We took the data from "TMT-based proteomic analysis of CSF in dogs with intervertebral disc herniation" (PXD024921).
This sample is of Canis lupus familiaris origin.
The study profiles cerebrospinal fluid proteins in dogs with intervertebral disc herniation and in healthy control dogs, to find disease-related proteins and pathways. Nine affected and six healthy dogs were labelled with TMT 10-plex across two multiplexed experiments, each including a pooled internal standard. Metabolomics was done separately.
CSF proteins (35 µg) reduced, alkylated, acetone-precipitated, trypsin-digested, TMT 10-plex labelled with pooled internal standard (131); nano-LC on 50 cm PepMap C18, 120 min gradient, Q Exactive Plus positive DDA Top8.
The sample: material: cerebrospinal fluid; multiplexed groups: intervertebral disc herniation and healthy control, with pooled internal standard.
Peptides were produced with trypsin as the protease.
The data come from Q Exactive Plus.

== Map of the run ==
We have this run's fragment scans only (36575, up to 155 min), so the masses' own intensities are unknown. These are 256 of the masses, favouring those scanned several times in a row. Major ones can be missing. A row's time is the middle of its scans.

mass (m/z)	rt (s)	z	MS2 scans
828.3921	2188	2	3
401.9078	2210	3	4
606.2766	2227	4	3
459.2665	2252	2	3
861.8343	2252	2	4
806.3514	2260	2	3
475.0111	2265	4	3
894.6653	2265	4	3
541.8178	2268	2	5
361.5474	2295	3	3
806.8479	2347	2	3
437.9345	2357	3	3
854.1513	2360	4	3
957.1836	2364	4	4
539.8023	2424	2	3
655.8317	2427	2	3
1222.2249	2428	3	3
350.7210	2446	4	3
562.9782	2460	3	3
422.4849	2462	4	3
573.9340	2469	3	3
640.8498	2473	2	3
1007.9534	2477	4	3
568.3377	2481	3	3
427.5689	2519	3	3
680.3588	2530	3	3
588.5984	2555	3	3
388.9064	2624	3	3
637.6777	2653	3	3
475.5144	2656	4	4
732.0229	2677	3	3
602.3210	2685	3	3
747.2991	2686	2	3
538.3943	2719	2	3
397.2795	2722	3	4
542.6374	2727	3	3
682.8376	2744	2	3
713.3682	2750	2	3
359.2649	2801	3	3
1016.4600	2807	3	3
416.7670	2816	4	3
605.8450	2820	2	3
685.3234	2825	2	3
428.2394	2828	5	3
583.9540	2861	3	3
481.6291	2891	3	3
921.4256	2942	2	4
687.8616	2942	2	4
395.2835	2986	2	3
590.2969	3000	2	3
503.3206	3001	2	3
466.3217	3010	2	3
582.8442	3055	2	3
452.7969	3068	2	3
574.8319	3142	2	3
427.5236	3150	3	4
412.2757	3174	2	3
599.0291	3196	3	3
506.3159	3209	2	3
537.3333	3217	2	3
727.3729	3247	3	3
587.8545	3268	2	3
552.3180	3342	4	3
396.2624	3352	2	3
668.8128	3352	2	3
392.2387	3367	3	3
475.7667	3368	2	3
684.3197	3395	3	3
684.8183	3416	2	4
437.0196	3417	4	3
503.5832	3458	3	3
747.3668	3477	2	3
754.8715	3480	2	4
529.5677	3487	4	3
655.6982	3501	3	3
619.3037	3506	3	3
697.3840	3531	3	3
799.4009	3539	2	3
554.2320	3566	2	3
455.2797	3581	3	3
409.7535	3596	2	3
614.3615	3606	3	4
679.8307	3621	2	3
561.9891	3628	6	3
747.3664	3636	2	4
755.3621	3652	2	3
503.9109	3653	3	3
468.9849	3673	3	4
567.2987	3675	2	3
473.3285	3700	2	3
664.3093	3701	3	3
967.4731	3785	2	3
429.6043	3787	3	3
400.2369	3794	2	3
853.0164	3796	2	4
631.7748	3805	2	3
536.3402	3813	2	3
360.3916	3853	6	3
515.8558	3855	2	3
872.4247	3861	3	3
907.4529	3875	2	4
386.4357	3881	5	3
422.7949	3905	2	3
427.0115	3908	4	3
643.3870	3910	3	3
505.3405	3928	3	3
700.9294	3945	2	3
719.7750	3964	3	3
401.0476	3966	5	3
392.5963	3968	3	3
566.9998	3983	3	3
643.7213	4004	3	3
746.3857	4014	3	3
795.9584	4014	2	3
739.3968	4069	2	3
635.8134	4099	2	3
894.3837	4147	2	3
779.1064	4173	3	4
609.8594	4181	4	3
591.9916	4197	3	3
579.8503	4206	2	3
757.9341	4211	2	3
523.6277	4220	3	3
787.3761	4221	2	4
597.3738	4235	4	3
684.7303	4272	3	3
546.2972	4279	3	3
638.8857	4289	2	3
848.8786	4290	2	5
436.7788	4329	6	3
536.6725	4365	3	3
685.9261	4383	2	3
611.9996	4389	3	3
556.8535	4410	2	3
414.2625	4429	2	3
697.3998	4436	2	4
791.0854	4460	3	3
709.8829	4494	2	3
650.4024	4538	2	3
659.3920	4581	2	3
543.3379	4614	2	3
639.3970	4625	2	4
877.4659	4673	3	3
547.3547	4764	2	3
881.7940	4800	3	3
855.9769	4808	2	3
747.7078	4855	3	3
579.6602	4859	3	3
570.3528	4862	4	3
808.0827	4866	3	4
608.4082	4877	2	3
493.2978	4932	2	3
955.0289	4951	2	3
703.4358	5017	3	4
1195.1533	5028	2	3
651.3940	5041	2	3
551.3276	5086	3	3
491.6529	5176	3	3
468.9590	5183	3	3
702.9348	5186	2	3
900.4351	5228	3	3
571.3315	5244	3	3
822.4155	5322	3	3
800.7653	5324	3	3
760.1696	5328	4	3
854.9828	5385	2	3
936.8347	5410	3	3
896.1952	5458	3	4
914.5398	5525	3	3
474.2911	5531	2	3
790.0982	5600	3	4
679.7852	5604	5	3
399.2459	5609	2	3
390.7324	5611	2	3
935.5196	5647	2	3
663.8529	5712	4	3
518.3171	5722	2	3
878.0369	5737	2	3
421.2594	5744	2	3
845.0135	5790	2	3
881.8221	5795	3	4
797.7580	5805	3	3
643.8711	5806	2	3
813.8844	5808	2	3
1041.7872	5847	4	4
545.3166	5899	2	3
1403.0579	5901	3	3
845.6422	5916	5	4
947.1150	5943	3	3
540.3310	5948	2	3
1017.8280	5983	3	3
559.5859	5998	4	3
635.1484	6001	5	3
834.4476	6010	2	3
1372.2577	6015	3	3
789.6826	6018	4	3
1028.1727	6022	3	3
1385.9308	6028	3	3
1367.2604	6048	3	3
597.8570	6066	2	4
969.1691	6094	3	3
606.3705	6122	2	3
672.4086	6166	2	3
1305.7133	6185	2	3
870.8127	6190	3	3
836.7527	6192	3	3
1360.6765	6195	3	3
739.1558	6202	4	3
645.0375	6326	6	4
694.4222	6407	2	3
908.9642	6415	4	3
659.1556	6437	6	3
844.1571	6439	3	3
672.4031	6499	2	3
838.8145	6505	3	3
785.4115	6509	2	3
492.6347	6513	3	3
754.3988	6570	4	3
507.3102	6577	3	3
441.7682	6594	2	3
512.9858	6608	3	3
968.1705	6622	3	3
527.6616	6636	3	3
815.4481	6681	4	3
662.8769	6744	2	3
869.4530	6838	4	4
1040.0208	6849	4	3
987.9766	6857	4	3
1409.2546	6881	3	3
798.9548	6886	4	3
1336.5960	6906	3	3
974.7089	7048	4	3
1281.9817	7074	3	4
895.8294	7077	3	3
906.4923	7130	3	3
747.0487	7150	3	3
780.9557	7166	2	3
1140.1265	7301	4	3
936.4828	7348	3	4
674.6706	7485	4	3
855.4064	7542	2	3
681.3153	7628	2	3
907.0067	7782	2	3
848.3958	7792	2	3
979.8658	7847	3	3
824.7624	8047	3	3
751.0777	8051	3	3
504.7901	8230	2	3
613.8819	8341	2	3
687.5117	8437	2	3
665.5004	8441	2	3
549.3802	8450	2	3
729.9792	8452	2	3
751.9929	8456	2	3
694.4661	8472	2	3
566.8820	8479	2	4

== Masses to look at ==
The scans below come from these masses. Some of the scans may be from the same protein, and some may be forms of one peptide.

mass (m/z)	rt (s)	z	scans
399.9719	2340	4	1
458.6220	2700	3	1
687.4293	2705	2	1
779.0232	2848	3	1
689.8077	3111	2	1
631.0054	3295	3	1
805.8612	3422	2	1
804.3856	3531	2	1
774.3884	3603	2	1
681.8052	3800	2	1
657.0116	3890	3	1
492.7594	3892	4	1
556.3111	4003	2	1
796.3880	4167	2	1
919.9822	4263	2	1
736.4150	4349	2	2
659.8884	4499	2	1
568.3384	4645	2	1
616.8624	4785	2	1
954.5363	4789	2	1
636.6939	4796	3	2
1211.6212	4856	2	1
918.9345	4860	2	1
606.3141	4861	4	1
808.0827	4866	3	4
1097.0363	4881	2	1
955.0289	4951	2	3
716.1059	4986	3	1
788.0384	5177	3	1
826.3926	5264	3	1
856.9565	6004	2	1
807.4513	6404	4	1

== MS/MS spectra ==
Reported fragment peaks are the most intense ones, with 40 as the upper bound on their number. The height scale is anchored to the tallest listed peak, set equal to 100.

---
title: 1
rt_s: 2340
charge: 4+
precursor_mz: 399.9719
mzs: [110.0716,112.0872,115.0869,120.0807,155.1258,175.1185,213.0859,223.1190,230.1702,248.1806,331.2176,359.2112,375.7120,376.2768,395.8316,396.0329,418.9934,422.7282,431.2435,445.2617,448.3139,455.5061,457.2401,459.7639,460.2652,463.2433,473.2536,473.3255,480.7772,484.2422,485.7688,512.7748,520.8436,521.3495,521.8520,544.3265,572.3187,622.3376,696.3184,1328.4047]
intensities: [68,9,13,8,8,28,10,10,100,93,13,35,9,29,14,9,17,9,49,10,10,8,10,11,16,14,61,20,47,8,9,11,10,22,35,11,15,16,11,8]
Proposed peptide: [+229.1629]-ENVVM[+15.9949]RPNHVR with an M+1 precursor 99%
Protein: WAP, Kazal, immunoglobulin, Kunitz and NTR domain-containing protein 2 (WFIKKN2, A0A8C0NKQ9)
Peak assignments: 175.1185 (y1) | 622.3376 (y5) | 463.2433 (y7^2) | 512.7748 (y8^2) | 359.2112 (b1) | 473.2536 (b2) | 572.3187 (b3) | 431.2435 (y7-CH4SO^2) | 480.7772 (y8-CH4SO^2) | 331.2176 (a1) | 445.2617 (a2) | 544.3265 (a3) | 110.0716 (immonium H) | 112.0872 (immonium R-NH3) | 230.1702 (tag ion)

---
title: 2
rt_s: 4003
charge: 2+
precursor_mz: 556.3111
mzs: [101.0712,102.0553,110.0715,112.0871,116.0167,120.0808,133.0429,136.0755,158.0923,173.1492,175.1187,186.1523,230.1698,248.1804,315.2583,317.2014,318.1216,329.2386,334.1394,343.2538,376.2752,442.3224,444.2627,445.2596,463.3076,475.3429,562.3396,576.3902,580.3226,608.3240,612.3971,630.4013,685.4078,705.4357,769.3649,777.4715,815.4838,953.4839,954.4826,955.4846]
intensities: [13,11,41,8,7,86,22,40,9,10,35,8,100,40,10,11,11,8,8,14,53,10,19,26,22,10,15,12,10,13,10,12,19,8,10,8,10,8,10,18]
Proposed peptide: [+229.1629]-LVTSFC[+57.0215]R 98%
Protein: WAP, Kazal, immunoglobulin, Kunitz and NTR domain-containing protein 2 (WFIKKN2, A0A8C0NKQ9)
Peak assignments: 175.1187 (y1) | 769.3649 (y6) | 343.2538 (b1) | 442.3224 (b2) | 630.4013 (b4) | 777.4715 (b5) | 158.0923 (y1-NH3) | 318.1216 (y2-NH3) | 612.3971 (b4-H2O) | 315.2583 (a1) | 112.0871 (immonium R-NH3) | 120.0808 (immonium F) | 133.0429 (immonium C(cam)) | 230.1698 (tag ion)

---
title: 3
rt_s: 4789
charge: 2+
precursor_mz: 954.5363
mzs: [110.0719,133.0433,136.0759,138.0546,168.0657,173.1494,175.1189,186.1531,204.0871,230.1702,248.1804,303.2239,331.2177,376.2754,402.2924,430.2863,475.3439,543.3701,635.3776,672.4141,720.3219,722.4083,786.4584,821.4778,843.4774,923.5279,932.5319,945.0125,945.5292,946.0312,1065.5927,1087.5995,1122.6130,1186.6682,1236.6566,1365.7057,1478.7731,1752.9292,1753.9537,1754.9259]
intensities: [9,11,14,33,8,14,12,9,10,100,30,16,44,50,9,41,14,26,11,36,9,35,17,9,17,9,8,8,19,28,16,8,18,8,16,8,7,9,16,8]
Proposed peptide: [+229.1629]-TVLENGPFVSC[+57.0215]VK[+229.1629] 99%
Protein: Serotransferrin (INHCA, A0A8C0TKF4)
Peak assignments: 376.2754 (y1) | 475.3439 (y2) | 635.3776 (y3) | 722.4083 (y4) | 821.4778 (y5) | 1065.5927 (y7) | 1122.6130 (y8) | 1236.6566 (y9) | 1365.7057 (y10) | 1478.7731 (y11) | 331.2177 (b1) | 430.2863 (b2) | 543.3701 (b3) | 672.4141 (b4) | 786.4584 (b5) | 843.4774 (b6) | 1087.5995 (b8) | 1186.6682 (b9) | 303.2239 (a1) | 402.2924 (a2) | 945.5292 (precursor-H2O^2) | 946.0312 (precursor-NH3^2) | 133.0433 (immonium C(cam)) | 230.1702 (tag ion)

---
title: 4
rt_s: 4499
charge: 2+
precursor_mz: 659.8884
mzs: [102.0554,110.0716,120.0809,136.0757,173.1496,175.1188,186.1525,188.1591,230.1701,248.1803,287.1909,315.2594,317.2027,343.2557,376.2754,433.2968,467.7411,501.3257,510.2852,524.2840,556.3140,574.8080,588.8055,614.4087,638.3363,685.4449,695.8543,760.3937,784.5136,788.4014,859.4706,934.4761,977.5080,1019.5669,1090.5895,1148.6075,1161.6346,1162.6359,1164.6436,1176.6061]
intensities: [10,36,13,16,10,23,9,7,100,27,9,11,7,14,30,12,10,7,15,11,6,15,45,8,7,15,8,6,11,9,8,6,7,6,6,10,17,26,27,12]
Proposed peptide: [+229.1629]-GITLAVVTC[+57.0215]R 90%
Protein: WAP, Kazal, immunoglobulin, Kunitz and NTR domain-containing protein 2 (WFIKKN2, A0A8C0NKQ9)
Peak assignments: 175.1188 (y1) | 287.1909 (b1) | 501.3257 (b3) | 614.4087 (b4) | 685.4449 (b5) | 784.5136 (b6) | 230.1701 (tag ion)

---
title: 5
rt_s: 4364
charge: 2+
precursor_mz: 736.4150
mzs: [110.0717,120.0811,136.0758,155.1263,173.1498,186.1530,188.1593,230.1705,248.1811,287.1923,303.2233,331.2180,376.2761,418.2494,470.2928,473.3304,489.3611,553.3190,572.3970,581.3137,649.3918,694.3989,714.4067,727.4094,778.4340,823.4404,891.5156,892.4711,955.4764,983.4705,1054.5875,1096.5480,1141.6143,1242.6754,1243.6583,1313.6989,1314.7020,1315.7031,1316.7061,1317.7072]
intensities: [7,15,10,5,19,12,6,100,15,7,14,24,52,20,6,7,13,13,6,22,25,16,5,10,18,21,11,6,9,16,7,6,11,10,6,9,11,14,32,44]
Proposed peptide: [+229.1629]-TSYLEC[+57.0215]IK[+229.1629] 99%
Protein: Serotransferrin (INHCA, A0A8C0TKF4)
Peak assignments: 376.2761 (y1) | 489.3611 (y2) | 649.3918 (y3) | 778.4340 (y4) | 891.5156 (y5) | 1054.5875 (y6) | 1141.6143 (y7) | 331.2180 (b1) | 418.2494 (b2) | 581.3137 (b3) | 694.3989 (b4) | 823.4404 (b5) | 983.4705 (b6) | 1096.5480 (b7) | 303.2233 (a1) | 553.3190 (a3) | 955.4764 (a6) | 727.4094 (precursor-H2O^2) | 136.0758 (immonium Y) | 230.1705 (tag ion)

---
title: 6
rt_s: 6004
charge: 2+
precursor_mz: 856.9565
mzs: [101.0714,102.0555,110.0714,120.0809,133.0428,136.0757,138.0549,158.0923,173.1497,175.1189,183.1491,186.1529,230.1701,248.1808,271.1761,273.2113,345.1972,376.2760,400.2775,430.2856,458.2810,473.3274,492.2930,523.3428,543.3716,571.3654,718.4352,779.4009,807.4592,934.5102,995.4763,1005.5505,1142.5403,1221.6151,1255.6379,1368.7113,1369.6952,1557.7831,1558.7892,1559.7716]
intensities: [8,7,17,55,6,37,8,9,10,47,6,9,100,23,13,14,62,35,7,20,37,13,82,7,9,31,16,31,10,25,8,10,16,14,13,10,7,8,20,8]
Proposed peptide: [+229.1629]-DLLFTDATDGFLR 99%
Protein: a variant or close relative of Serotransferrin (INHCA, A0A8C0TKF4)
Peak assignments: 175.1189 (y1) | 492.2930 (y4) | 779.4009 (y7) | 995.4763 (y9) | 1142.5403 (y10) | 1255.6379 (y11) | 1368.7113 (y12) | 345.1972 (b1) | 458.2810 (b2) | 571.3654 (b3) | 718.4352 (b4) | 934.5102 (b6) | 1005.5505 (b7) | 1221.6151 (b9) | 158.0923 (y1-NH3) | 271.1761 (y2-NH3) | 430.2856 (a2) | 543.3716 (a3) | 120.0809 (immonium F) | 230.1701 (tag ion)

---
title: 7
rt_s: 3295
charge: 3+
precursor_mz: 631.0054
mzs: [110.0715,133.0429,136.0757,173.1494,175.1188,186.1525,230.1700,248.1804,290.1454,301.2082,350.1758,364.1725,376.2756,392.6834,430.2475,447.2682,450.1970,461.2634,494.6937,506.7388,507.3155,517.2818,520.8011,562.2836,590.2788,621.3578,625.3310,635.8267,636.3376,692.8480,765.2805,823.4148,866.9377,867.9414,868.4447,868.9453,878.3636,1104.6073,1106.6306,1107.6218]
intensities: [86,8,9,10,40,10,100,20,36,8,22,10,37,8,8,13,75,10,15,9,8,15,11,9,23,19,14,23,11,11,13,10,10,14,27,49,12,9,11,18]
Proposed peptide: [+229.1629]-K[+229.1629]C[+57.0215]SSFSDNMK[+229.1629] 99%
Protein: a variant or close relative of Serotransferrin (INHCA, A0A8C0TKF4)
Peak assignments: 376.2756 (y1) | 507.3155 (y2) | 621.3578 (y3) | 823.4148 (y5) | 461.2634 (b4^2) | 635.8267 (b7^2) | 692.8480 (b8^2) | 625.3310 (precursor-NH3^3) | 133.0429 (immonium C(cam)) | 230.1700 (tag ion)

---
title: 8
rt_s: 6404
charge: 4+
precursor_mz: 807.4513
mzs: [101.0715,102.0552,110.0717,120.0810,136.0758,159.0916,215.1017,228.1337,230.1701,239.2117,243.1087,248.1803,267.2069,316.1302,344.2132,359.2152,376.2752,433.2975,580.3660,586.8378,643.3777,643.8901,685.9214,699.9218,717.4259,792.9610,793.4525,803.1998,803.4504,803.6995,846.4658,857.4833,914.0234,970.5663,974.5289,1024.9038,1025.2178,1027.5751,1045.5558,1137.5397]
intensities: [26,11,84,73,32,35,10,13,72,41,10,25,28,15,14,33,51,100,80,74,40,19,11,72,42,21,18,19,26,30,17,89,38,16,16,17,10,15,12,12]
Proposed peptide: [+229.1629]-NIGGK[+229.1629]EDLIWELLNQAQEHFGK[+229.1629] 99%
Protein: a variant or close relative of Serotransferrin (INHCA, A0A8C0TKF4)
Peak assignments: 376.2752 (y1) | 433.2975 (y2) | 580.3660 (y3) | 717.4259 (y4) | 359.2152 (y4^2) | 846.4658 (y5) | 974.5289 (y6) | 1045.5558 (y7) | 344.2132 (b1) | 586.8378 (b7^2) | 643.3777 (b8^2) | 699.9218 (b9^2) | 792.9610 (b10^2) | 857.4833 (b11^2) | 914.0234 (b12^2) | 970.5663 (b13^2) | 803.1998 (precursor-NH3^4) | 228.1337 (int. LN) | 243.1087 (int. NQ) | 316.1302 (int. WE) | 101.0715 (immonium Q) | 102.0552 (immonium E) | 110.0717 (immonium H) | 120.0810 (immonium F) | 159.0916 (immonium W) | 230.1701 (tag ion) | 803.4504 (precursor-NH3^4 iso1) | 803.6995 (precursor-NH3^4 iso2)

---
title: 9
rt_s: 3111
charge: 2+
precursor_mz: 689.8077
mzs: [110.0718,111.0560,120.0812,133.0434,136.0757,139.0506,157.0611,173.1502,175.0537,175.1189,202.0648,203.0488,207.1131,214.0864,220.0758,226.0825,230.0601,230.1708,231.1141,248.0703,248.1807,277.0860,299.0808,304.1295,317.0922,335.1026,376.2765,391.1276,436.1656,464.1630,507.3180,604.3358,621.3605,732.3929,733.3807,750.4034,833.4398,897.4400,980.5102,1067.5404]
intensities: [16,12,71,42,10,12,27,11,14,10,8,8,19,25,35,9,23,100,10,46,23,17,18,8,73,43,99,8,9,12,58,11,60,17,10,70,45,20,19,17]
Proposed peptide: C[+57.0215]SSFM[+15.9949]ENMK[+229.1629] 99%
Protein: Serotransferrin (INHCA, A0A8C0TKF4)
Peak assignments: 376.2765 (y1) | 507.3180 (y2) | 621.3605 (y3) | 750.4034 (y4) | 897.4400 (y5) | 248.0703 (b2) | 335.1026 (b3) | 604.3358 (y3-NH3) | 732.3929 (y4-H2O) | 733.3807 (y4-NH3) | 833.4398 (y5-CH4SO) | 980.5102 (y6-CH4SO) | 1067.5404 (y7-CH4SO) | 230.0601 (b2-H2O) | 317.0922 (b3-H2O) | 464.1630 (b4-H2O) | 133.0434 (a1) | 220.0758 (a2) | 277.0860 (int. M[+15.9949]E) | 391.1276 (int. M[+15.9949]EN) | 120.0812 (immonium F) | 230.1708 (tag ion)

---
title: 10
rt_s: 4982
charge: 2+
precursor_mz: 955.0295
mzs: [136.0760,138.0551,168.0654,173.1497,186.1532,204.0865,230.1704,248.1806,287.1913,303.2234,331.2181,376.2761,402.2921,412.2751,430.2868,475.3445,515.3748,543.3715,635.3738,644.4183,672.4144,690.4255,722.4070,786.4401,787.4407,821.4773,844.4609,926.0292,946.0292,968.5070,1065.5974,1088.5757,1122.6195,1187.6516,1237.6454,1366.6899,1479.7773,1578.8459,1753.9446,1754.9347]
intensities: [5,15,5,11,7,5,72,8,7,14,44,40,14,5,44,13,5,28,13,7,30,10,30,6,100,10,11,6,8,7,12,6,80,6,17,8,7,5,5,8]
Relative to scan 3, this peptide measures about 0.99 Da heavier. Recurring here: scan 3's b4, y1, y2, y3, y4, y5, y7 and y8. Moved by the same mass: that scan's b5 to 787.4407, b6 to 844.4609, b8 to 1088.5757, b9 to 1187.6516, y9 to 1237.6454.
Proposed peptide: [+229.1629]-TVLEN[+0.9840]GPFVSC[+57.0215]VK[+229.1629] 99%
Protein: Serotransferrin (INHCA, A0A8C0TKF4)
Peak assignments: 376.2761 (y1) | 475.3445 (y2) | 635.3738 (y3) | 722.4070 (y4) | 821.4773 (y5) | 1065.5974 (y7) | 1122.6195 (y8) | 1237.6454 (y9) | 1366.6899 (y10) | 1479.7773 (y11) | 1578.8459 (y12) | 331.2181 (b1) | 430.2868 (b2) | 543.3715 (b3) | 672.4144 (b4) | 787.4407 (b5) | 844.4609 (b6) | 1088.5757 (b8) | 1187.6516 (b9) | 412.2751 (b2-H2O) | 303.2234 (a1) | 402.2921 (a2) | 515.3748 (a3) | 644.4183 (a4) | 946.0292 (precursor-H2O^2) | 230.1704 (tag ion)

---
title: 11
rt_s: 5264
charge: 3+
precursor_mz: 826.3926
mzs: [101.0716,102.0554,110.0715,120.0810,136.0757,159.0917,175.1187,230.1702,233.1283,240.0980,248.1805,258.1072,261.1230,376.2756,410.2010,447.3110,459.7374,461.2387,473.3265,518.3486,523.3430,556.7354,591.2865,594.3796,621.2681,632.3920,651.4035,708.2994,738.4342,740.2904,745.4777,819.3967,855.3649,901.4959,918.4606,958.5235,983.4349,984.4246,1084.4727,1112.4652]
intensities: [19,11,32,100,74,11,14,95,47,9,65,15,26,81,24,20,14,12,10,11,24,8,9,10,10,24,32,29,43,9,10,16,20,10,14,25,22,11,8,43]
Proposed peptide: [+229.1629]-C[+57.0215]AC[+57.0215]SFQEPYFGYSGAFK[+229.1629] 99%
Protein: a variant or close relative of Serotransferrin (INHCA, A0A8C0TKF4)
Peak assignments: 376.2756 (y1) | 523.3430 (y2) | 594.3796 (y3) | 651.4035 (y4) | 738.4342 (y5) | 901.4959 (y6) | 958.5235 (y7) | 461.2387 (b2) | 621.2681 (b3) | 708.2994 (b4) | 855.3649 (b5) | 983.4349 (b6) | 1112.4652 (b7) | 1084.4727 (a7) | 233.1283 (int. PY-CO) | 240.0980 (int. QE-H2O) | 258.1072 (int. QE) | 261.1230 (int. PY) | 101.0716 (immonium Q) | 102.0554 (immonium E) | 120.0810 (immonium F) | 136.0757 (immonium Y) | 230.1702 (tag ion)

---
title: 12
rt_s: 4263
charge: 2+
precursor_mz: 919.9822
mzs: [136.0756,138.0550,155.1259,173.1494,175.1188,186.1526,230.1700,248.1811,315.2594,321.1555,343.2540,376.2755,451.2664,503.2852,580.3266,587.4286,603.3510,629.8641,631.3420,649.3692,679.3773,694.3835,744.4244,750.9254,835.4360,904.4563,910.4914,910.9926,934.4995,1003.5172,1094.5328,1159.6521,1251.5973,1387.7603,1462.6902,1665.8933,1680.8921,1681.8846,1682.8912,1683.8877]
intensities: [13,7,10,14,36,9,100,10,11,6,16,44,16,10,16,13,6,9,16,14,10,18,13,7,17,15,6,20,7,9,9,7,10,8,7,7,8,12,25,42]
Proposed peptide: [+229.1629]-LC[+57.0215]QLC[+57.0215]VGEGTDK[+229.1629] with an M+1 precursor 99%
Protein: a variant or close relative of Serotransferrin (INHCA, A0A8C0TKF4)
Peak assignments: 376.2755 (y1) | 649.3692 (y4) | 835.4360 (y6) | 934.4995 (y7) | 1094.5328 (y8) | 343.2540 (b1) | 503.2852 (b2) | 631.3420 (b3) | 744.4244 (b4) | 904.4563 (b5) | 1003.5172 (b6) | 1462.6902 (b11) | 315.2594 (a1) | 603.3510 (a3) | 230.1700 (tag ion)

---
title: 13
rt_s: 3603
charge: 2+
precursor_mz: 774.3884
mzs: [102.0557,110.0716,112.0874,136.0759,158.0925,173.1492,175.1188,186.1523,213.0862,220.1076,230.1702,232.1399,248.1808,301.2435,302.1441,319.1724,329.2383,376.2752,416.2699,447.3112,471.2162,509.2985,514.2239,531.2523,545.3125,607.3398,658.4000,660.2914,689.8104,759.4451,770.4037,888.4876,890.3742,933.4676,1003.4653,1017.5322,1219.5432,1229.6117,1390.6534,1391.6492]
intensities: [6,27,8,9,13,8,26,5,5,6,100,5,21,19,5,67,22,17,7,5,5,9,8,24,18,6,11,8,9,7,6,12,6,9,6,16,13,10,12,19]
Proposed peptide: [+229.1629]-VSELTEEPDSGR 99%
Protein: WAP, Kazal, immunoglobulin, Kunitz and NTR domain-containing protein 2 (WFIKKN2, A0A8C0NKQ9)
Peak assignments: 175.1188 (y1) | 232.1399 (y2) | 319.1724 (y3) | 531.2523 (y5) | 660.2914 (y6) | 1003.4653 (y9) | 1219.5432 (y11) | 329.2383 (b1) | 416.2699 (b2) | 545.3125 (b3) | 658.4000 (b4) | 759.4451 (b5) | 888.4876 (b6) | 1017.5322 (b7) | 1229.6117 (b9) | 158.0925 (y1-NH3) | 302.1441 (y3-NH3) | 514.2239 (y5-NH3) | 301.2435 (a1) | 213.0862 (int. PD) | 102.0557 (immonium E) | 112.0874 (immonium R-NH3) | 230.1702 (tag ion)

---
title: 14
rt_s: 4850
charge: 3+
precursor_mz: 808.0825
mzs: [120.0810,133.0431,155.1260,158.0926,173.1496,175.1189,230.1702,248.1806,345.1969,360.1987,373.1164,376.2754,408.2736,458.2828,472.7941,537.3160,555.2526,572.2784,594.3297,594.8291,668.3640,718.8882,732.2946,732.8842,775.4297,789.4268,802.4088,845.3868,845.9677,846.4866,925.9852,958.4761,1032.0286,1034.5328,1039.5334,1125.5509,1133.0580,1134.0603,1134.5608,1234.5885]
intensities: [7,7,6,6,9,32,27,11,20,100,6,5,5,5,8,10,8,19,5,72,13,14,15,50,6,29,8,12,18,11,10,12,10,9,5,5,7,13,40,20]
Proposed peptide: [+229.1629]-DLK[+229.1629]EEDFELLC[+57.0215]PDGQR 99%
Protein: a variant or close relative of Serotransferrin (INHCA, A0A8C0TKF4)
Peak assignments: 175.1189 (y1) | 360.1987 (y3) | 572.2784 (y5) | 845.3868 (y7) | 958.4761 (y8) | 1234.5885 (y10) | 1039.5334 (y15^2) | 345.1969 (b1) | 458.2828 (b2) | 408.2736 (b3^2) | 472.7941 (b4^2) | 537.3160 (b5^2) | 594.8291 (b6^2) | 668.3640 (b7^2) | 732.8842 (b8^2) | 789.4268 (b9^2) | 845.9677 (b10^2) | 925.9852 (b11^2) | 1032.0286 (b13^2) | 158.0926 (y1-NH3) | 555.2526 (y5-NH3) | 802.4088 (precursor-NH3^3) | 373.1164 (int. C[+57.0215]PD) | 120.0810 (immonium F) | 133.0431 (immonium C(cam)) | 230.1702 (tag ion)

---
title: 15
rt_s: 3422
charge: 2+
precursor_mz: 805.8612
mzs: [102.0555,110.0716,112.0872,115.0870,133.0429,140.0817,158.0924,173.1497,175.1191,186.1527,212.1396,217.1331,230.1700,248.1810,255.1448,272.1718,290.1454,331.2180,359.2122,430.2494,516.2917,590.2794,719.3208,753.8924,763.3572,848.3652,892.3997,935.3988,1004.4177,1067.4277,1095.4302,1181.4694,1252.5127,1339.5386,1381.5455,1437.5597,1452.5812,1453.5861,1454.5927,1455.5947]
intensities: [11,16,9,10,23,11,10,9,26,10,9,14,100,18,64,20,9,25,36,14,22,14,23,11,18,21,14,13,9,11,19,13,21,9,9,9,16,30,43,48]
Proposed peptide: [+229.1629]-EAC[+57.0215]EESC[+57.0215]PFPR 99%
Protein: WAP, Kazal, immunoglobulin, Kunitz and NTR domain-containing protein 2 (WFIKKN2, A0A8C0NKQ9)
Peak assignments: 175.1191 (y1) | 272.1718 (y2) | 516.2917 (y4) | 763.3572 (y6) | 892.3997 (y7) | 1181.4694 (y9) | 1252.5127 (y10) | 359.2122 (b1) | 430.2494 (b2) | 590.2794 (b3) | 719.3208 (b4) | 848.3652 (b5) | 935.3988 (b6) | 1095.4302 (b7) | 1339.5386 (b9) | 158.0924 (y1-NH3) | 255.1448 (y2-NH3) | 1004.4177 (y8-NH3) | 331.2180 (a1) | 1067.4277 (a7) | 102.0555 (immonium E) | 112.0872 (immonium R-NH3) | 133.0429 (immonium C(cam)) | 230.1700 (tag ion)

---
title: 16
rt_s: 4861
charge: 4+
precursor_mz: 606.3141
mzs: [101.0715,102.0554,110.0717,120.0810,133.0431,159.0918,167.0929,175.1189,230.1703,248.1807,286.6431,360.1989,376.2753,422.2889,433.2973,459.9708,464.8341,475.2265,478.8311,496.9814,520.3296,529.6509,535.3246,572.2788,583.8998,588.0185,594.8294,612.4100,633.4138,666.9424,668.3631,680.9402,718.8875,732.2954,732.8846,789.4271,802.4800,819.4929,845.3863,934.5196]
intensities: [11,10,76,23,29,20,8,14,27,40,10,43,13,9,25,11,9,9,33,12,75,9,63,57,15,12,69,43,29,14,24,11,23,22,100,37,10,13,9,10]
Same neutral mass as scan 14, in a different charge state and at about the same time. Recurring here: that scan's b6^2, b7^2, b8^2, b9^2, y1, y3, y5 and y7.
Proposed peptide: [+229.1629]-DLK[+229.1629]EEDFELLC[+57.0215]PDGQR 99%
Protein: a variant or close relative of Serotransferrin (INHCA, A0A8C0TKF4)
Peak assignments: 175.1189 (y1) | 360.1989 (y3) | 475.2265 (y4) | 572.2788 (y5) | 286.6431 (y5^2) | 845.3863 (y7) | 594.8294 (b6^2) | 668.3631 (b7^2) | 732.8846 (b8^2) | 789.4271 (b9^2) | 101.0715 (immonium Q) | 102.0554 (immonium E) | 120.0810 (immonium F) | 133.0431 (immonium C(cam)) | 230.1703 (tag ion)

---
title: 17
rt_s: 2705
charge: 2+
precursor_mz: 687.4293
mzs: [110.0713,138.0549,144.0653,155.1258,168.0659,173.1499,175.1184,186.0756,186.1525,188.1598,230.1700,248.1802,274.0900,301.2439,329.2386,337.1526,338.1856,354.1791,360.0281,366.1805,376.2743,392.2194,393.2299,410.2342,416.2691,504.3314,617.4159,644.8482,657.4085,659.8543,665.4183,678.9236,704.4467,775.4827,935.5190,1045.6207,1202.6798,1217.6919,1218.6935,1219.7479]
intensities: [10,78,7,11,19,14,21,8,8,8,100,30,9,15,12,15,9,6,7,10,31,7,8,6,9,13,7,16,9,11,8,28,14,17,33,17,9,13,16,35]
Proposed peptide: unknown

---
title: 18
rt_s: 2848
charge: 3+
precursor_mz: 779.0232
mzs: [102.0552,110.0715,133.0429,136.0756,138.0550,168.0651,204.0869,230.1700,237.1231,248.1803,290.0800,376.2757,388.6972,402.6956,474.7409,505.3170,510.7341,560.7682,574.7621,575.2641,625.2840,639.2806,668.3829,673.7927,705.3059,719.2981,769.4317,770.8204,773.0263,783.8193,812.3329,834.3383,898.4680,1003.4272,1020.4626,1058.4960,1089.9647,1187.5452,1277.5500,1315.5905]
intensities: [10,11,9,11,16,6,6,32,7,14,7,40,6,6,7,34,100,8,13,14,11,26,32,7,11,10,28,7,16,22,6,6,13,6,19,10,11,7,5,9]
Proposed peptide: [+229.1629]-REC[+57.0215]ETDQEC[+57.0215]ETYEK[+229.1629] 99%
Protein: WAP, Kazal, immunoglobulin, Kunitz and NTR domain-containing protein 2 (WFIKKN2, A0A8C0NKQ9)
Peak assignments: 376.2757 (y1) | 505.3170 (y2) | 668.3829 (y3) | 769.4317 (y4) | 898.4680 (y5) | 1058.4960 (y6) | 1187.5452 (y7) | 1315.5905 (y8) | 402.6956 (b4^2) | 1020.4626 (b6) | 510.7341 (b6^2) | 574.7621 (b7^2) | 1277.5500 (b8) | 639.2806 (b8^2) | 719.2981 (b9^2) | 783.8193 (b10^2) | 834.3383 (b11^2) | 1003.4272 (b6-NH3) | 773.0263 (precursor-H2O^3) | 290.0800 (int. EC[+57.0215]) | 102.0552 (immonium E) | 133.0429 (immonium C(cam)) | 136.0756 (immonium Y) | 230.1700 (tag ion) | 575.2641 (b7^2 iso1)

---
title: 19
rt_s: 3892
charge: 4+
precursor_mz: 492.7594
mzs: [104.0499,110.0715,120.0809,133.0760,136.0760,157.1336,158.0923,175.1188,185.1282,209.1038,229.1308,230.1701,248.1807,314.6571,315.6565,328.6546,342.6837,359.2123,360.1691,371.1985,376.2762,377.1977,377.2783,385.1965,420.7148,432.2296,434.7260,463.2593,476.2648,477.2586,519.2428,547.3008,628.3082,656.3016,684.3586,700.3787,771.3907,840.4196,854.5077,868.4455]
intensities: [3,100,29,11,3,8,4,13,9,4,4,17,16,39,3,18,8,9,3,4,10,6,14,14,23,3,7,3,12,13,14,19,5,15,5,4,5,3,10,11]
Proposed peptide: [+229.1629]-EC[+57.0215]HLALFPSHAVMAR 99%
Protein: a variant or close relative of Serotransferrin (INHCA, A0A8C0TKF4)
Peak assignments: 175.1188 (y1) | 377.1977 (y3) | 476.2648 (y4) | 547.3008 (y5) | 684.3586 (y6) | 342.6837 (y6^2) | 771.3907 (y7) | 868.4455 (y8) | 434.7260 (y8^2) | 359.2123 (b1) | 519.2428 (b2) | 656.3016 (b3) | 328.6546 (b3^2) | 385.1965 (b4^2) | 840.4196 (b5) | 420.7148 (b5^2) | 477.2586 (b6^2) | 158.0923 (y1-NH3) | 229.1308 (y2-NH3) | 360.1691 (y3-NH3) | 628.3082 (a3) | 157.1336 (int. LA-CO) | 185.1282 (int. LA) | 209.1038 (int. HA) | 110.0715 (immonium H) | 120.0809 (immonium F) | 230.1701 (tag ion)

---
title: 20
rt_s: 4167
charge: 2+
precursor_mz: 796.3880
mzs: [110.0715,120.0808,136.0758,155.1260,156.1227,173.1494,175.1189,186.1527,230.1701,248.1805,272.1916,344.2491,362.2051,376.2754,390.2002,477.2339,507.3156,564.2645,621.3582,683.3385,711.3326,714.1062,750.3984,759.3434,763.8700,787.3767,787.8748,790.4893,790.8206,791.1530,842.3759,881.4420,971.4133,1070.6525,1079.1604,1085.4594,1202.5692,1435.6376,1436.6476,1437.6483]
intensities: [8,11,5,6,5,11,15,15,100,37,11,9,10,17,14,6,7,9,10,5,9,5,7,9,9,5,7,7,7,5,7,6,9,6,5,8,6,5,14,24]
Compared with scan 9, this peptide measures about 213.16 Da heavier. Shared peaks include that scan's y1, y2, y3 and y4.
Proposed peptide: [+229.1629]-C[+57.0215]SSFMENMK[+229.1629] 99%
Protein: Serotransferrin (INHCA, A0A8C0TKF4)
Peak assignments: 376.2754 (y1) | 507.3156 (y2) | 621.3582 (y3) | 750.3984 (y4) | 881.4420 (y5) | 1202.5692 (y8) | 390.2002 (b1) | 477.2339 (b2) | 564.2645 (b3) | 711.3326 (b4) | 842.3759 (b5) | 971.4133 (b6) | 1085.4594 (b7) | 362.2051 (a1) | 683.3385 (a4) | 787.3767 (precursor-H2O^2) | 787.8748 (precursor-NH3^2) | 120.0808 (immonium F) | 230.1701 (tag ion)

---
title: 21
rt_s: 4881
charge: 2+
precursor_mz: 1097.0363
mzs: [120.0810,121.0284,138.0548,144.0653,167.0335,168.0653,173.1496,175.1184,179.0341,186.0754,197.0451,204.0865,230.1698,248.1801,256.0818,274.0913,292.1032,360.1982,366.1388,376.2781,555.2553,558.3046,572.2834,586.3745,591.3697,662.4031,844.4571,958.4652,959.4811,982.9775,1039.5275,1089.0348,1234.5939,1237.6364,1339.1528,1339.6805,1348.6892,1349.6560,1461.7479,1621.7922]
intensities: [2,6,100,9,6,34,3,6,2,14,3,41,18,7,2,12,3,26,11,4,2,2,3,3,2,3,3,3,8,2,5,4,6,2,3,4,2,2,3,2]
Against scan 14, this peptide measures about 229.17 Da lighter. Shared peaks include scan 14's y1, y3, y5, y8, y10 and y15^2.
Proposed peptide: DLK[+229.1629]EEDFELLC[+57.0215]PDGQR 99%
Protein: a variant or close relative of Serotransferrin (INHCA, A0A8C0TKF4)
Peak assignments: 175.1184 (y1) | 360.1982 (y3) | 572.2834 (y5) | 958.4652 (y8) | 1234.5939 (y10) | 982.9775 (y14^2) | 1039.5275 (y15^2) | 586.3745 (b3) | 844.4571 (b5) | 959.4811 (b6) | 1348.6892 (b9) | 1461.7479 (b10) | 1621.7922 (b11) | 555.2553 (y5-NH3) | 120.0810 (immonium F) | 230.1698 (tag ion)

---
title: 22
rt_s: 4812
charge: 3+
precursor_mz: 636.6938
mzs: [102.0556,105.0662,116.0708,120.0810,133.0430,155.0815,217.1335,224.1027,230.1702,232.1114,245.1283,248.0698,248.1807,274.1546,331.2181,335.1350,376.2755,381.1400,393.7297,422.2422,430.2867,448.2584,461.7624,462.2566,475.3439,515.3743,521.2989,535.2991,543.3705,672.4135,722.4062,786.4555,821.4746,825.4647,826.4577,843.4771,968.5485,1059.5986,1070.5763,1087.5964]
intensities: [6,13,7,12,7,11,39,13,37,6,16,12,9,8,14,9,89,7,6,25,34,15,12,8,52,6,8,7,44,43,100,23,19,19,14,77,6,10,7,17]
The same neutral mass as scan 3, in a different charge state and at about the same time. Recurring here: scan 3's b4, b5, b6, b8, y1, y2, y4 and y5.
Proposed peptide: [+229.1629]-TVLENGPFVSC[+57.0215]VK[+229.1629] 99%
Protein: Serotransferrin (INHCA, A0A8C0TKF4)
Peak assignments: 376.2755 (y1) | 475.3439 (y2) | 722.4062 (y4) | 821.4746 (y5) | 968.5485 (y6) | 331.2181 (b1) | 430.2867 (b2) | 543.3705 (b3) | 672.4135 (b4) | 786.4555 (b5) | 843.4771 (b6) | 1087.5964 (b8) | 825.4647 (b6-H2O) | 826.4577 (b6-NH3) | 1070.5763 (b8-NH3) | 515.3743 (a3) | 1059.5986 (a8) | 155.0815 (int. GP) | 217.1335 (int. PF-CO) | 245.1283 (int. PF) | 248.0698 (int. SC[+57.0215]) | 102.0556 (immonium E) | 120.0810 (immonium F) | 133.0430 (immonium C(cam)) | 230.1702 (tag ion)

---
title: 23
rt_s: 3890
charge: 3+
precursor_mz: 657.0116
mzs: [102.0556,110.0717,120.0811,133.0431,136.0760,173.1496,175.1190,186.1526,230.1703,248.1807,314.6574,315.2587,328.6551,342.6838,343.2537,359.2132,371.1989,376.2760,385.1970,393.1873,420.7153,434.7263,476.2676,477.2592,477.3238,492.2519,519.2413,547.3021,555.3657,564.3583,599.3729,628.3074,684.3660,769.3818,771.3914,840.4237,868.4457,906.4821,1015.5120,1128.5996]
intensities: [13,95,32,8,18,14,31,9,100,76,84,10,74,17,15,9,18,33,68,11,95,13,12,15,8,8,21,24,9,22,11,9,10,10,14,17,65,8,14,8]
Proposed peptide: [+229.1629]-EC[+57.0215]HLALFPSHAVMAR with an M+1 precursor 99%
Protein: a variant or close relative of Serotransferrin (INHCA, A0A8C0TKF4)
Peak assignments: 175.1190 (y1) | 476.2676 (y4) | 547.3021 (y5) | 684.3660 (y6) | 342.6838 (y6^2) | 771.3914 (y7) | 868.4457 (y8) | 434.7263 (y8^2) | 1015.5120 (y9) | 1128.5996 (y10) | 359.2132 (b1) | 519.2413 (b2) | 328.6551 (b3^2) | 769.3818 (b4) | 385.1970 (b4^2) | 840.4237 (b5) | 420.7153 (b5^2) | 477.2592 (b6^2) | 628.3074 (a3) | 393.1873 (int. PSHA) | 102.0556 (immonium E) | 110.0717 (immonium H) | 120.0811 (immonium F) | 133.0431 (immonium C(cam)) | 230.1703 (tag ion)

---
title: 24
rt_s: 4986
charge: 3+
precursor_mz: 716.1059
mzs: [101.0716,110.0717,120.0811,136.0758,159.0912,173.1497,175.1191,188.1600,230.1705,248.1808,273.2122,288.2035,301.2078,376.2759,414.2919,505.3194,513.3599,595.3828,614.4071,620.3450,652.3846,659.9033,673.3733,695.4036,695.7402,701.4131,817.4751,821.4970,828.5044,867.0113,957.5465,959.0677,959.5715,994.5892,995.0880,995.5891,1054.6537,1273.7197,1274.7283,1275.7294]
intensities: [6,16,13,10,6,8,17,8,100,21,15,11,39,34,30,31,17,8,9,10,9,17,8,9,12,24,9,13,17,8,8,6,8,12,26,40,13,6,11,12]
Proposed peptide: [+229.1629]-ALVTVDEVLK[+229.1629]DEK[+229.1629] 99%
Protein: WAP, Kazal, immunoglobulin, Kunitz and NTR domain-containing protein 2 (WFIKKN2, A0A8C0NKQ9)
Peak assignments: 376.2759 (y1) | 505.3194 (y2) | 620.3450 (y3) | 595.3828 (y6^2) | 659.9033 (y7^2) | 817.4751 (y10^2) | 867.0113 (y11^2) | 301.2078 (b1) | 414.2919 (b2) | 513.3599 (b3) | 614.4071 (b4) | 828.5044 (b6) | 957.5465 (b7) | 821.4970 (b11^2) | 273.2122 (a1) | 230.1705 (tag ion)

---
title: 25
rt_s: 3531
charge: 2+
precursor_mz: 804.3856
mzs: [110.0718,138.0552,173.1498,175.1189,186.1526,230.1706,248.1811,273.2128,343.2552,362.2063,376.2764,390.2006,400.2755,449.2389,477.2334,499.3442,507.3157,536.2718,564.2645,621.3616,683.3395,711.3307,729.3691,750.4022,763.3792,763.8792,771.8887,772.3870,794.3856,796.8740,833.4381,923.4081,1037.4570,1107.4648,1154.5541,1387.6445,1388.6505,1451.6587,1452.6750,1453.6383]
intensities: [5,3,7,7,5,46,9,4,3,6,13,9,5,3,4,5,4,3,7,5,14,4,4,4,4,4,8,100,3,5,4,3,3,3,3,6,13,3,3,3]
Compared with scan 9, this peptide measures about 229.16 Da heavier. Shared peaks include scan 9's y1, y2, y3 and y4. Moved by the same mass: that scan's b2 to 477.2334, b3 to 564.2645.
Proposed peptide: [+229.1629]-C[+57.0215]SSFM[+15.9949]ENMK[+229.1629] 99%
Protein: Serotransferrin (INHCA, A0A8C0TKF4)
Peak assignments: 376.2764 (y1) | 507.3157 (y2) | 621.3616 (y3) | 750.4022 (y4) | 390.2006 (b1) | 477.2334 (b2) | 564.2645 (b3) | 711.3307 (b4) | 833.4381 (y5-CH4SO) | 923.4081 (b6-CH4SO) | 1037.4570 (b7-CH4SO) | 362.2063 (a1) | 449.2389 (a2) | 536.2718 (a3) | 683.3395 (a4) | 772.3870 (precursor-CH4SO^2) | 230.1706 (tag ion)

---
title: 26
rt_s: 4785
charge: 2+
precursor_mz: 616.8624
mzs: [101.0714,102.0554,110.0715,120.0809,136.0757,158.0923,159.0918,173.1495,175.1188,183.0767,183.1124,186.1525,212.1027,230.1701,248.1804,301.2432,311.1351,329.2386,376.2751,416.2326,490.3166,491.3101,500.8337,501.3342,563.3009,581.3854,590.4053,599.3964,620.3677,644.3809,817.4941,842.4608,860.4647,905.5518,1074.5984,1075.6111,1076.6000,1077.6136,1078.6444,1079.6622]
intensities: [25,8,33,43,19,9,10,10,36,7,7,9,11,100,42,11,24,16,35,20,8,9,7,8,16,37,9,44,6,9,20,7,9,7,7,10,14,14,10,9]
Proposed peptide: [+229.1629]-ADFPLSVVR 99%
Protein: WAP, Kazal, immunoglobulin, Kunitz and NTR domain-containing protein 2 (WFIKKN2, A0A8C0NKQ9)
Peak assignments: 175.1188 (y1) | 817.4941 (y7) | 416.2326 (b2) | 563.3009 (b3) | 860.4647 (b6) | 158.0923 (y1-NH3) | 842.4608 (b6-H2O) | 120.0809 (immonium F) | 230.1701 (tag ion)

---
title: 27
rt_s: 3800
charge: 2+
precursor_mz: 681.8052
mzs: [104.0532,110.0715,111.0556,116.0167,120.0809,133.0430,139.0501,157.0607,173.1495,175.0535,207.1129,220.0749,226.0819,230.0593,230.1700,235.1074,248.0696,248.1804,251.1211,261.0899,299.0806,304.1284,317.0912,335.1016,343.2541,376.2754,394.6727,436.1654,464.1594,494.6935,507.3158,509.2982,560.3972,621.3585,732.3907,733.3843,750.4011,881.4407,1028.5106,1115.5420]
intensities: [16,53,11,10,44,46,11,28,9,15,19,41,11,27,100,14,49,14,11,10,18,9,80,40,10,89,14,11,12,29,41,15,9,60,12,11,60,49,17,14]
Relative to scan 20, this peptide measures about 229.17 Da lighter. The peaks in common include scan 20's y1, y2, y3, y4 and y5. Moved by the same mass: that scan's b2 to 248.0696, b3 to 335.1016.
Proposed peptide: C[+57.0215]SSFMENMK[+229.1629] 99%
Protein: Serotransferrin (INHCA, A0A8C0TKF4)
Peak assignments: 376.2754 (y1) | 507.3158 (y2) | 621.3585 (y3) | 750.4011 (y4) | 881.4407 (y5) | 1028.5106 (y6) | 1115.5420 (y7) | 248.0696 (b2) | 335.1016 (b3) | 732.3907 (y4-H2O) | 230.0593 (b2-H2O) | 317.0912 (b3-H2O) | 464.1594 (b4-H2O) | 133.0430 (a1) | 220.0749 (a2) | 207.1129 (int. SF-CO) | 235.1074 (int. SF) | 261.0899 (int. ME) | 104.0532 (immonium M) | 120.0809 (immonium F) | 230.1700 (tag ion)

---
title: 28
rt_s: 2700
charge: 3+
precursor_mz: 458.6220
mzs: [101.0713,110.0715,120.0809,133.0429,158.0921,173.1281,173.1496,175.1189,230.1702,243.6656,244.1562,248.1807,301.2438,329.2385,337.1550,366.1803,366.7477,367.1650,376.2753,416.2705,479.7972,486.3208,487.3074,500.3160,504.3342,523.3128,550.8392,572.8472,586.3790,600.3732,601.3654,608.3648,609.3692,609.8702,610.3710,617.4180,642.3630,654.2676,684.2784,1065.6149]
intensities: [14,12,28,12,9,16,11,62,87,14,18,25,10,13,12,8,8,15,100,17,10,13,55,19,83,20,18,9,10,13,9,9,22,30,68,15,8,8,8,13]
Proposed peptide: [+229.1629]-VSPEK[+229.1629]TVR 99%
Protein: Serotransferrin (INHCA, A0A8C0TKF4)
Peak assignments: 175.1189 (y1) | 366.7477 (y4^2) | 479.7972 (y6^2) | 523.3128 (y7^2) | 329.2385 (b1) | 416.2705 (b2) | 642.3630 (b4) | 500.3160 (b5^2) | 550.8392 (b6^2) | 600.3732 (b7^2) | 158.0921 (y1-NH3) | 301.2438 (a1) | 230.1702 (tag ion)

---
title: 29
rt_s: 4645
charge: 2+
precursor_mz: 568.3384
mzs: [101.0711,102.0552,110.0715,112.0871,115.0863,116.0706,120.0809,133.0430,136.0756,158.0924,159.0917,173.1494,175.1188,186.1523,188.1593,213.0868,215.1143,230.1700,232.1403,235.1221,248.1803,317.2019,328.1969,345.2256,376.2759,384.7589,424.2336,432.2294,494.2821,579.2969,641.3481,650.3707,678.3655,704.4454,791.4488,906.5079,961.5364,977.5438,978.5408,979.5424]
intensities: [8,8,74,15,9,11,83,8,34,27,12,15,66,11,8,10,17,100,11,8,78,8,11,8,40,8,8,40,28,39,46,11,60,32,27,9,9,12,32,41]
Proposed peptide: [+229.1629]-SDFVILGR 99%
Protein: WAP, Kazal, immunoglobulin, Kunitz and NTR domain-containing protein 2 (WFIKKN2, A0A8C0NKQ9)
Peak assignments: 175.1188 (y1) | 232.1403 (y2) | 345.2256 (y3) | 704.4454 (y6) | 317.2019 (b1) | 432.2294 (b2) | 579.2969 (b3) | 678.3655 (b4) | 791.4488 (b5) | 158.0924 (y1-NH3) | 215.1143 (y2-NH3) | 328.1969 (y3-NH3) | 650.3707 (a4) | 112.0871 (immonium R-NH3) | 120.0809 (immonium F) | 230.1700 (tag ion)

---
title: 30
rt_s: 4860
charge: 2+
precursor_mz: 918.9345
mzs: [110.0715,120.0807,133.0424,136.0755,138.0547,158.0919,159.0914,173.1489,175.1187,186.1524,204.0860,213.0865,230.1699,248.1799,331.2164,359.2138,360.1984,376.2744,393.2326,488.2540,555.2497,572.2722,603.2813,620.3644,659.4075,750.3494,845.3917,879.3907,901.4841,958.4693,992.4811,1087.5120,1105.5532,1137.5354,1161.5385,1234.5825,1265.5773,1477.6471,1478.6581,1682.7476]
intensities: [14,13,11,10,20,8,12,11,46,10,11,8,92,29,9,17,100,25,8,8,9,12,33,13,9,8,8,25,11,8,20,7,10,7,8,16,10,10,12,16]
Against scan 21, the neutral mass is about 356.20 Da lighter. The peaks in common include scan 21's y1, y3, y5, y8 and y10. Shifted by that mass: scan 21's b5 to 488.2540 (b2 here), b6 to 603.2813 (b3 here), b9 to 992.4811 (b6 here), b10 to 1105.5532 (b7 here), b11 to 1265.5773 (b8 here).
Proposed peptide: [+229.1629]-EEDFELLC[+57.0215]PDGQR 99%
Protein: a variant or close relative of Serotransferrin (INHCA, A0A8C0TKF4)
Peak assignments: 175.1187 (y1) | 360.1984 (y3) | 572.2722 (y5) | 845.3917 (y7) | 958.4693 (y8) | 1087.5120 (y9) | 1234.5825 (y10) | 1478.6581 (y12) | 359.2138 (b1) | 488.2540 (b2) | 603.2813 (b3) | 750.3494 (b4) | 879.3907 (b5) | 992.4811 (b6) | 1105.5532 (b7) | 1265.5773 (b8) | 1477.6471 (b10) | 158.0919 (y1-NH3) | 555.2497 (y5-NH3) | 331.2164 (a1) | 213.0865 (int. PD) | 120.0807 (immonium F) | 133.0424 (immonium C(cam)) | 230.1699 (tag ion)

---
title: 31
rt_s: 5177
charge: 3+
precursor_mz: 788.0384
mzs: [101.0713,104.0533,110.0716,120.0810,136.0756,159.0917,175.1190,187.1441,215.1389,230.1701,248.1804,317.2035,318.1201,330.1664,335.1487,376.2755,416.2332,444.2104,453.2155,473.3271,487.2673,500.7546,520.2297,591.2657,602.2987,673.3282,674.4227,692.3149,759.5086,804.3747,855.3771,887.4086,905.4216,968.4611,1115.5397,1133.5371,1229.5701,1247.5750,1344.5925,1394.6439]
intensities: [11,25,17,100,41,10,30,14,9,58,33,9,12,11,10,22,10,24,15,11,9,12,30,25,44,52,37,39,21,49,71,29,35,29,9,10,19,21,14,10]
Proposed peptide: [+229.1629]-GEADAMTLDGGFIYTAGQC[+57.0215]R 99%
Protein: a variant or close relative of Serotransferrin (INHCA, A0A8C0TKF4)
Peak assignments: 175.1190 (y1) | 335.1487 (y2) | 520.2297 (y4) | 591.2657 (y5) | 692.3149 (y6) | 855.3771 (y7) | 968.4611 (y8) | 1229.5701 (y11) | 1344.5925 (y12) | 416.2332 (b2) | 487.2673 (b3) | 602.2987 (b4) | 673.3282 (b5) | 804.3747 (b6) | 905.4216 (b7) | 1133.5371 (b9) | 1247.5750 (b11) | 1394.6439 (b12) | 318.1201 (y2-NH3) | 887.4086 (b7-H2O) | 187.1441 (int. TL-CO) | 215.1389 (int. TL) | 330.1664 (int. TLD) | 101.0713 (immonium Q) | 104.0533 (immonium M) | 120.0810 (immonium F) | 136.0756 (immonium Y) | 230.1701 (tag ion)

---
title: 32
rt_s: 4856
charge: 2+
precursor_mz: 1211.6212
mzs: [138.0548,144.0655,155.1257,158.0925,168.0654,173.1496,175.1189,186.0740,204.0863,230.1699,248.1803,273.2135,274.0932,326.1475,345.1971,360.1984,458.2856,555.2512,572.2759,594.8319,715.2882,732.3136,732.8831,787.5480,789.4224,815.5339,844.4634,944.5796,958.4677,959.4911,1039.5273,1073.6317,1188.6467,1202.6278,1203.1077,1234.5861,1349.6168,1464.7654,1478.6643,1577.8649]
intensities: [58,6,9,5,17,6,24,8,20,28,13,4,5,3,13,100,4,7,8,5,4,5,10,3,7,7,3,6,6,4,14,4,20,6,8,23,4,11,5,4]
The same neutral mass as scan 16, at another charge and at about the same time. Recurring here: scan 16's b8^2, b9^2, y1, y3 and y5.
Proposed peptide: [+229.1629]-DLK[+229.1629]EEDFELLC[+57.0215]PDGQR 99%
Protein: a variant or close relative of Serotransferrin (INHCA, A0A8C0TKF4)
Peak assignments: 175.1189 (y1) | 360.1984 (y3) | 572.2759 (y5) | 732.3136 (y6) | 958.4677 (y8) | 1234.5861 (y10) | 1349.6168 (y11) | 1478.6643 (y12) | 1039.5273 (y15^2) | 345.1971 (b1) | 458.2856 (b2) | 815.5339 (b3) | 944.5796 (b4) | 1073.6317 (b5) | 1188.6467 (b6) | 1464.7654 (b8) | 732.8831 (b8^2) | 1577.8649 (b9) | 789.4224 (b9^2) | 158.0925 (y1-NH3) | 555.2512 (y5-NH3) | 715.2882 (y6-NH3) | 787.5480 (a3) | 1202.6278 (precursor-H2O^2) | 1203.1077 (precursor-NH3^2) | 230.1699 (tag ion)

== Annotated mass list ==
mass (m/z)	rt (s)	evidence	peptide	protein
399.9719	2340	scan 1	[+229.1629]-ENVVM[+15.9949]RPNHVR with an M+1 precursor	WFIKKN2
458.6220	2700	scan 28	[+229.1629]-VSPEK[+229.1629]TVR	INHCA
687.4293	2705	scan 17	not assigned	-
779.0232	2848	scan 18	[+229.1629]-REC[+57.0215]ETDQEC[+57.0215]ETYEK[+229.1629]	WFIKKN2
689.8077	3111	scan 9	C[+57.0215]SSFM[+15.9949]ENMK[+229.1629]	INHCA
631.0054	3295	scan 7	[+229.1629]-K[+229.1629]C[+57.0215]SSFSDNMK[+229.1629]	a variant or close relative of INHCA
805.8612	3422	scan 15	[+229.1629]-EAC[+57.0215]EESC[+57.0215]PFPR	WFIKKN2
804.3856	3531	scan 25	[+229.1629]-C[+57.0215]SSFM[+15.9949]ENMK[+229.1629]	INHCA
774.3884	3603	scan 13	[+229.1629]-VSELTEEPDSGR	WFIKKN2
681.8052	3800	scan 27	C[+57.0215]SSFMENMK[+229.1629]	INHCA
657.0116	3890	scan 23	[+229.1629]-EC[+57.0215]HLALFPSHAVMAR with an M+1 precursor	a variant or close relative of INHCA
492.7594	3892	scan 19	[+229.1629]-EC[+57.0215]HLALFPSHAVMAR	a variant or close relative of INHCA
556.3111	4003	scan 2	[+229.1629]-LVTSFC[+57.0215]R	WFIKKN2
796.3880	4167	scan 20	[+229.1629]-C[+57.0215]SSFMENMK[+229.1629]	INHCA
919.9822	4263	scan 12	[+229.1629]-LC[+57.0215]QLC[+57.0215]VGEGTDK[+229.1629] with an M+1 precursor	a variant or close relative of INHCA
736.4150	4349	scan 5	[+229.1629]-TSYLEC[+57.0215]IK[+229.1629]	INHCA
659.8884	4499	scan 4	[+229.1629]-GITLAVVTC[+57.0215]R	WFIKKN2
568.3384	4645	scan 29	[+229.1629]-SDFVILGR	WFIKKN2
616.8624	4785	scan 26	[+229.1629]-ADFPLSVVR	WFIKKN2
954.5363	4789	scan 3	[+229.1629]-TVLENGPFVSC[+57.0215]VK[+229.1629]	INHCA
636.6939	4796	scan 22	[+229.1629]-TVLENGPFVSC[+57.0215]VK[+229.1629]	INHCA
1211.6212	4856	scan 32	[+229.1629]-DLK[+229.1629]EEDFELLC[+57.0215]PDGQR	a variant or close relative of INHCA
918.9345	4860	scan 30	[+229.1629]-EEDFELLC[+57.0215]PDGQR	a variant or close relative of INHCA
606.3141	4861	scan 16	[+229.1629]-DLK[+229.1629]EEDFELLC[+57.0215]PDGQR	a variant or close relative of INHCA
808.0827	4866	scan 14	[+229.1629]-DLK[+229.1629]EEDFELLC[+57.0215]PDGQR	a variant or close relative of INHCA
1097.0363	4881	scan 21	DLK[+229.1629]EEDFELLC[+57.0215]PDGQR	a variant or close relative of INHCA
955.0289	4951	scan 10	[+229.1629]-TVLEN[+0.9840]GPFVSC[+57.0215]VK[+229.1629]	INHCA
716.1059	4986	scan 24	[+229.1629]-ALVTVDEVLK[+229.1629]DEK[+229.1629]	WFIKKN2
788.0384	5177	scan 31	[+229.1629]-GEADAMTLDGGFIYTAGQC[+57.0215]R	a variant or close relative of INHCA
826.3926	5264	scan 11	[+229.1629]-C[+57.0215]AC[+57.0215]SFQEPYFGYSGAFK[+229.1629]	a variant or close relative of INHCA
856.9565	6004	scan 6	[+229.1629]-DLLFTDATDGFLR	a variant or close relative of INHCA
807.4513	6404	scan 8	[+229.1629]-NIGGK[+229.1629]EDLIWELLNQAQEHFGK[+229.1629]	a variant or close relative of INHCA

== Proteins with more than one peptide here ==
- Scans 1, 2, 4, 13, 15, 18, 24, 26 and 29: 9 peptides of WAP, Kazal, immunoglobulin, Kunitz and NTR domain-containing protein 2 (WFIKKN2, A0A8C0NKQ9). These scans cover residues 63-76, 166-175, 250-260, 297-305, 429-439 and 453-492 of its 575 residues.
- Scans 3, 5, 6, 7, 8, 9, 10, 11, 12, 14, 16, 19, 20, 21, 22, 23, 25, 27, 28, 30, 31 and 32: 13 peptides of Serotransferrin (INHCA, A0A8C0TKF4) or of its close relatives.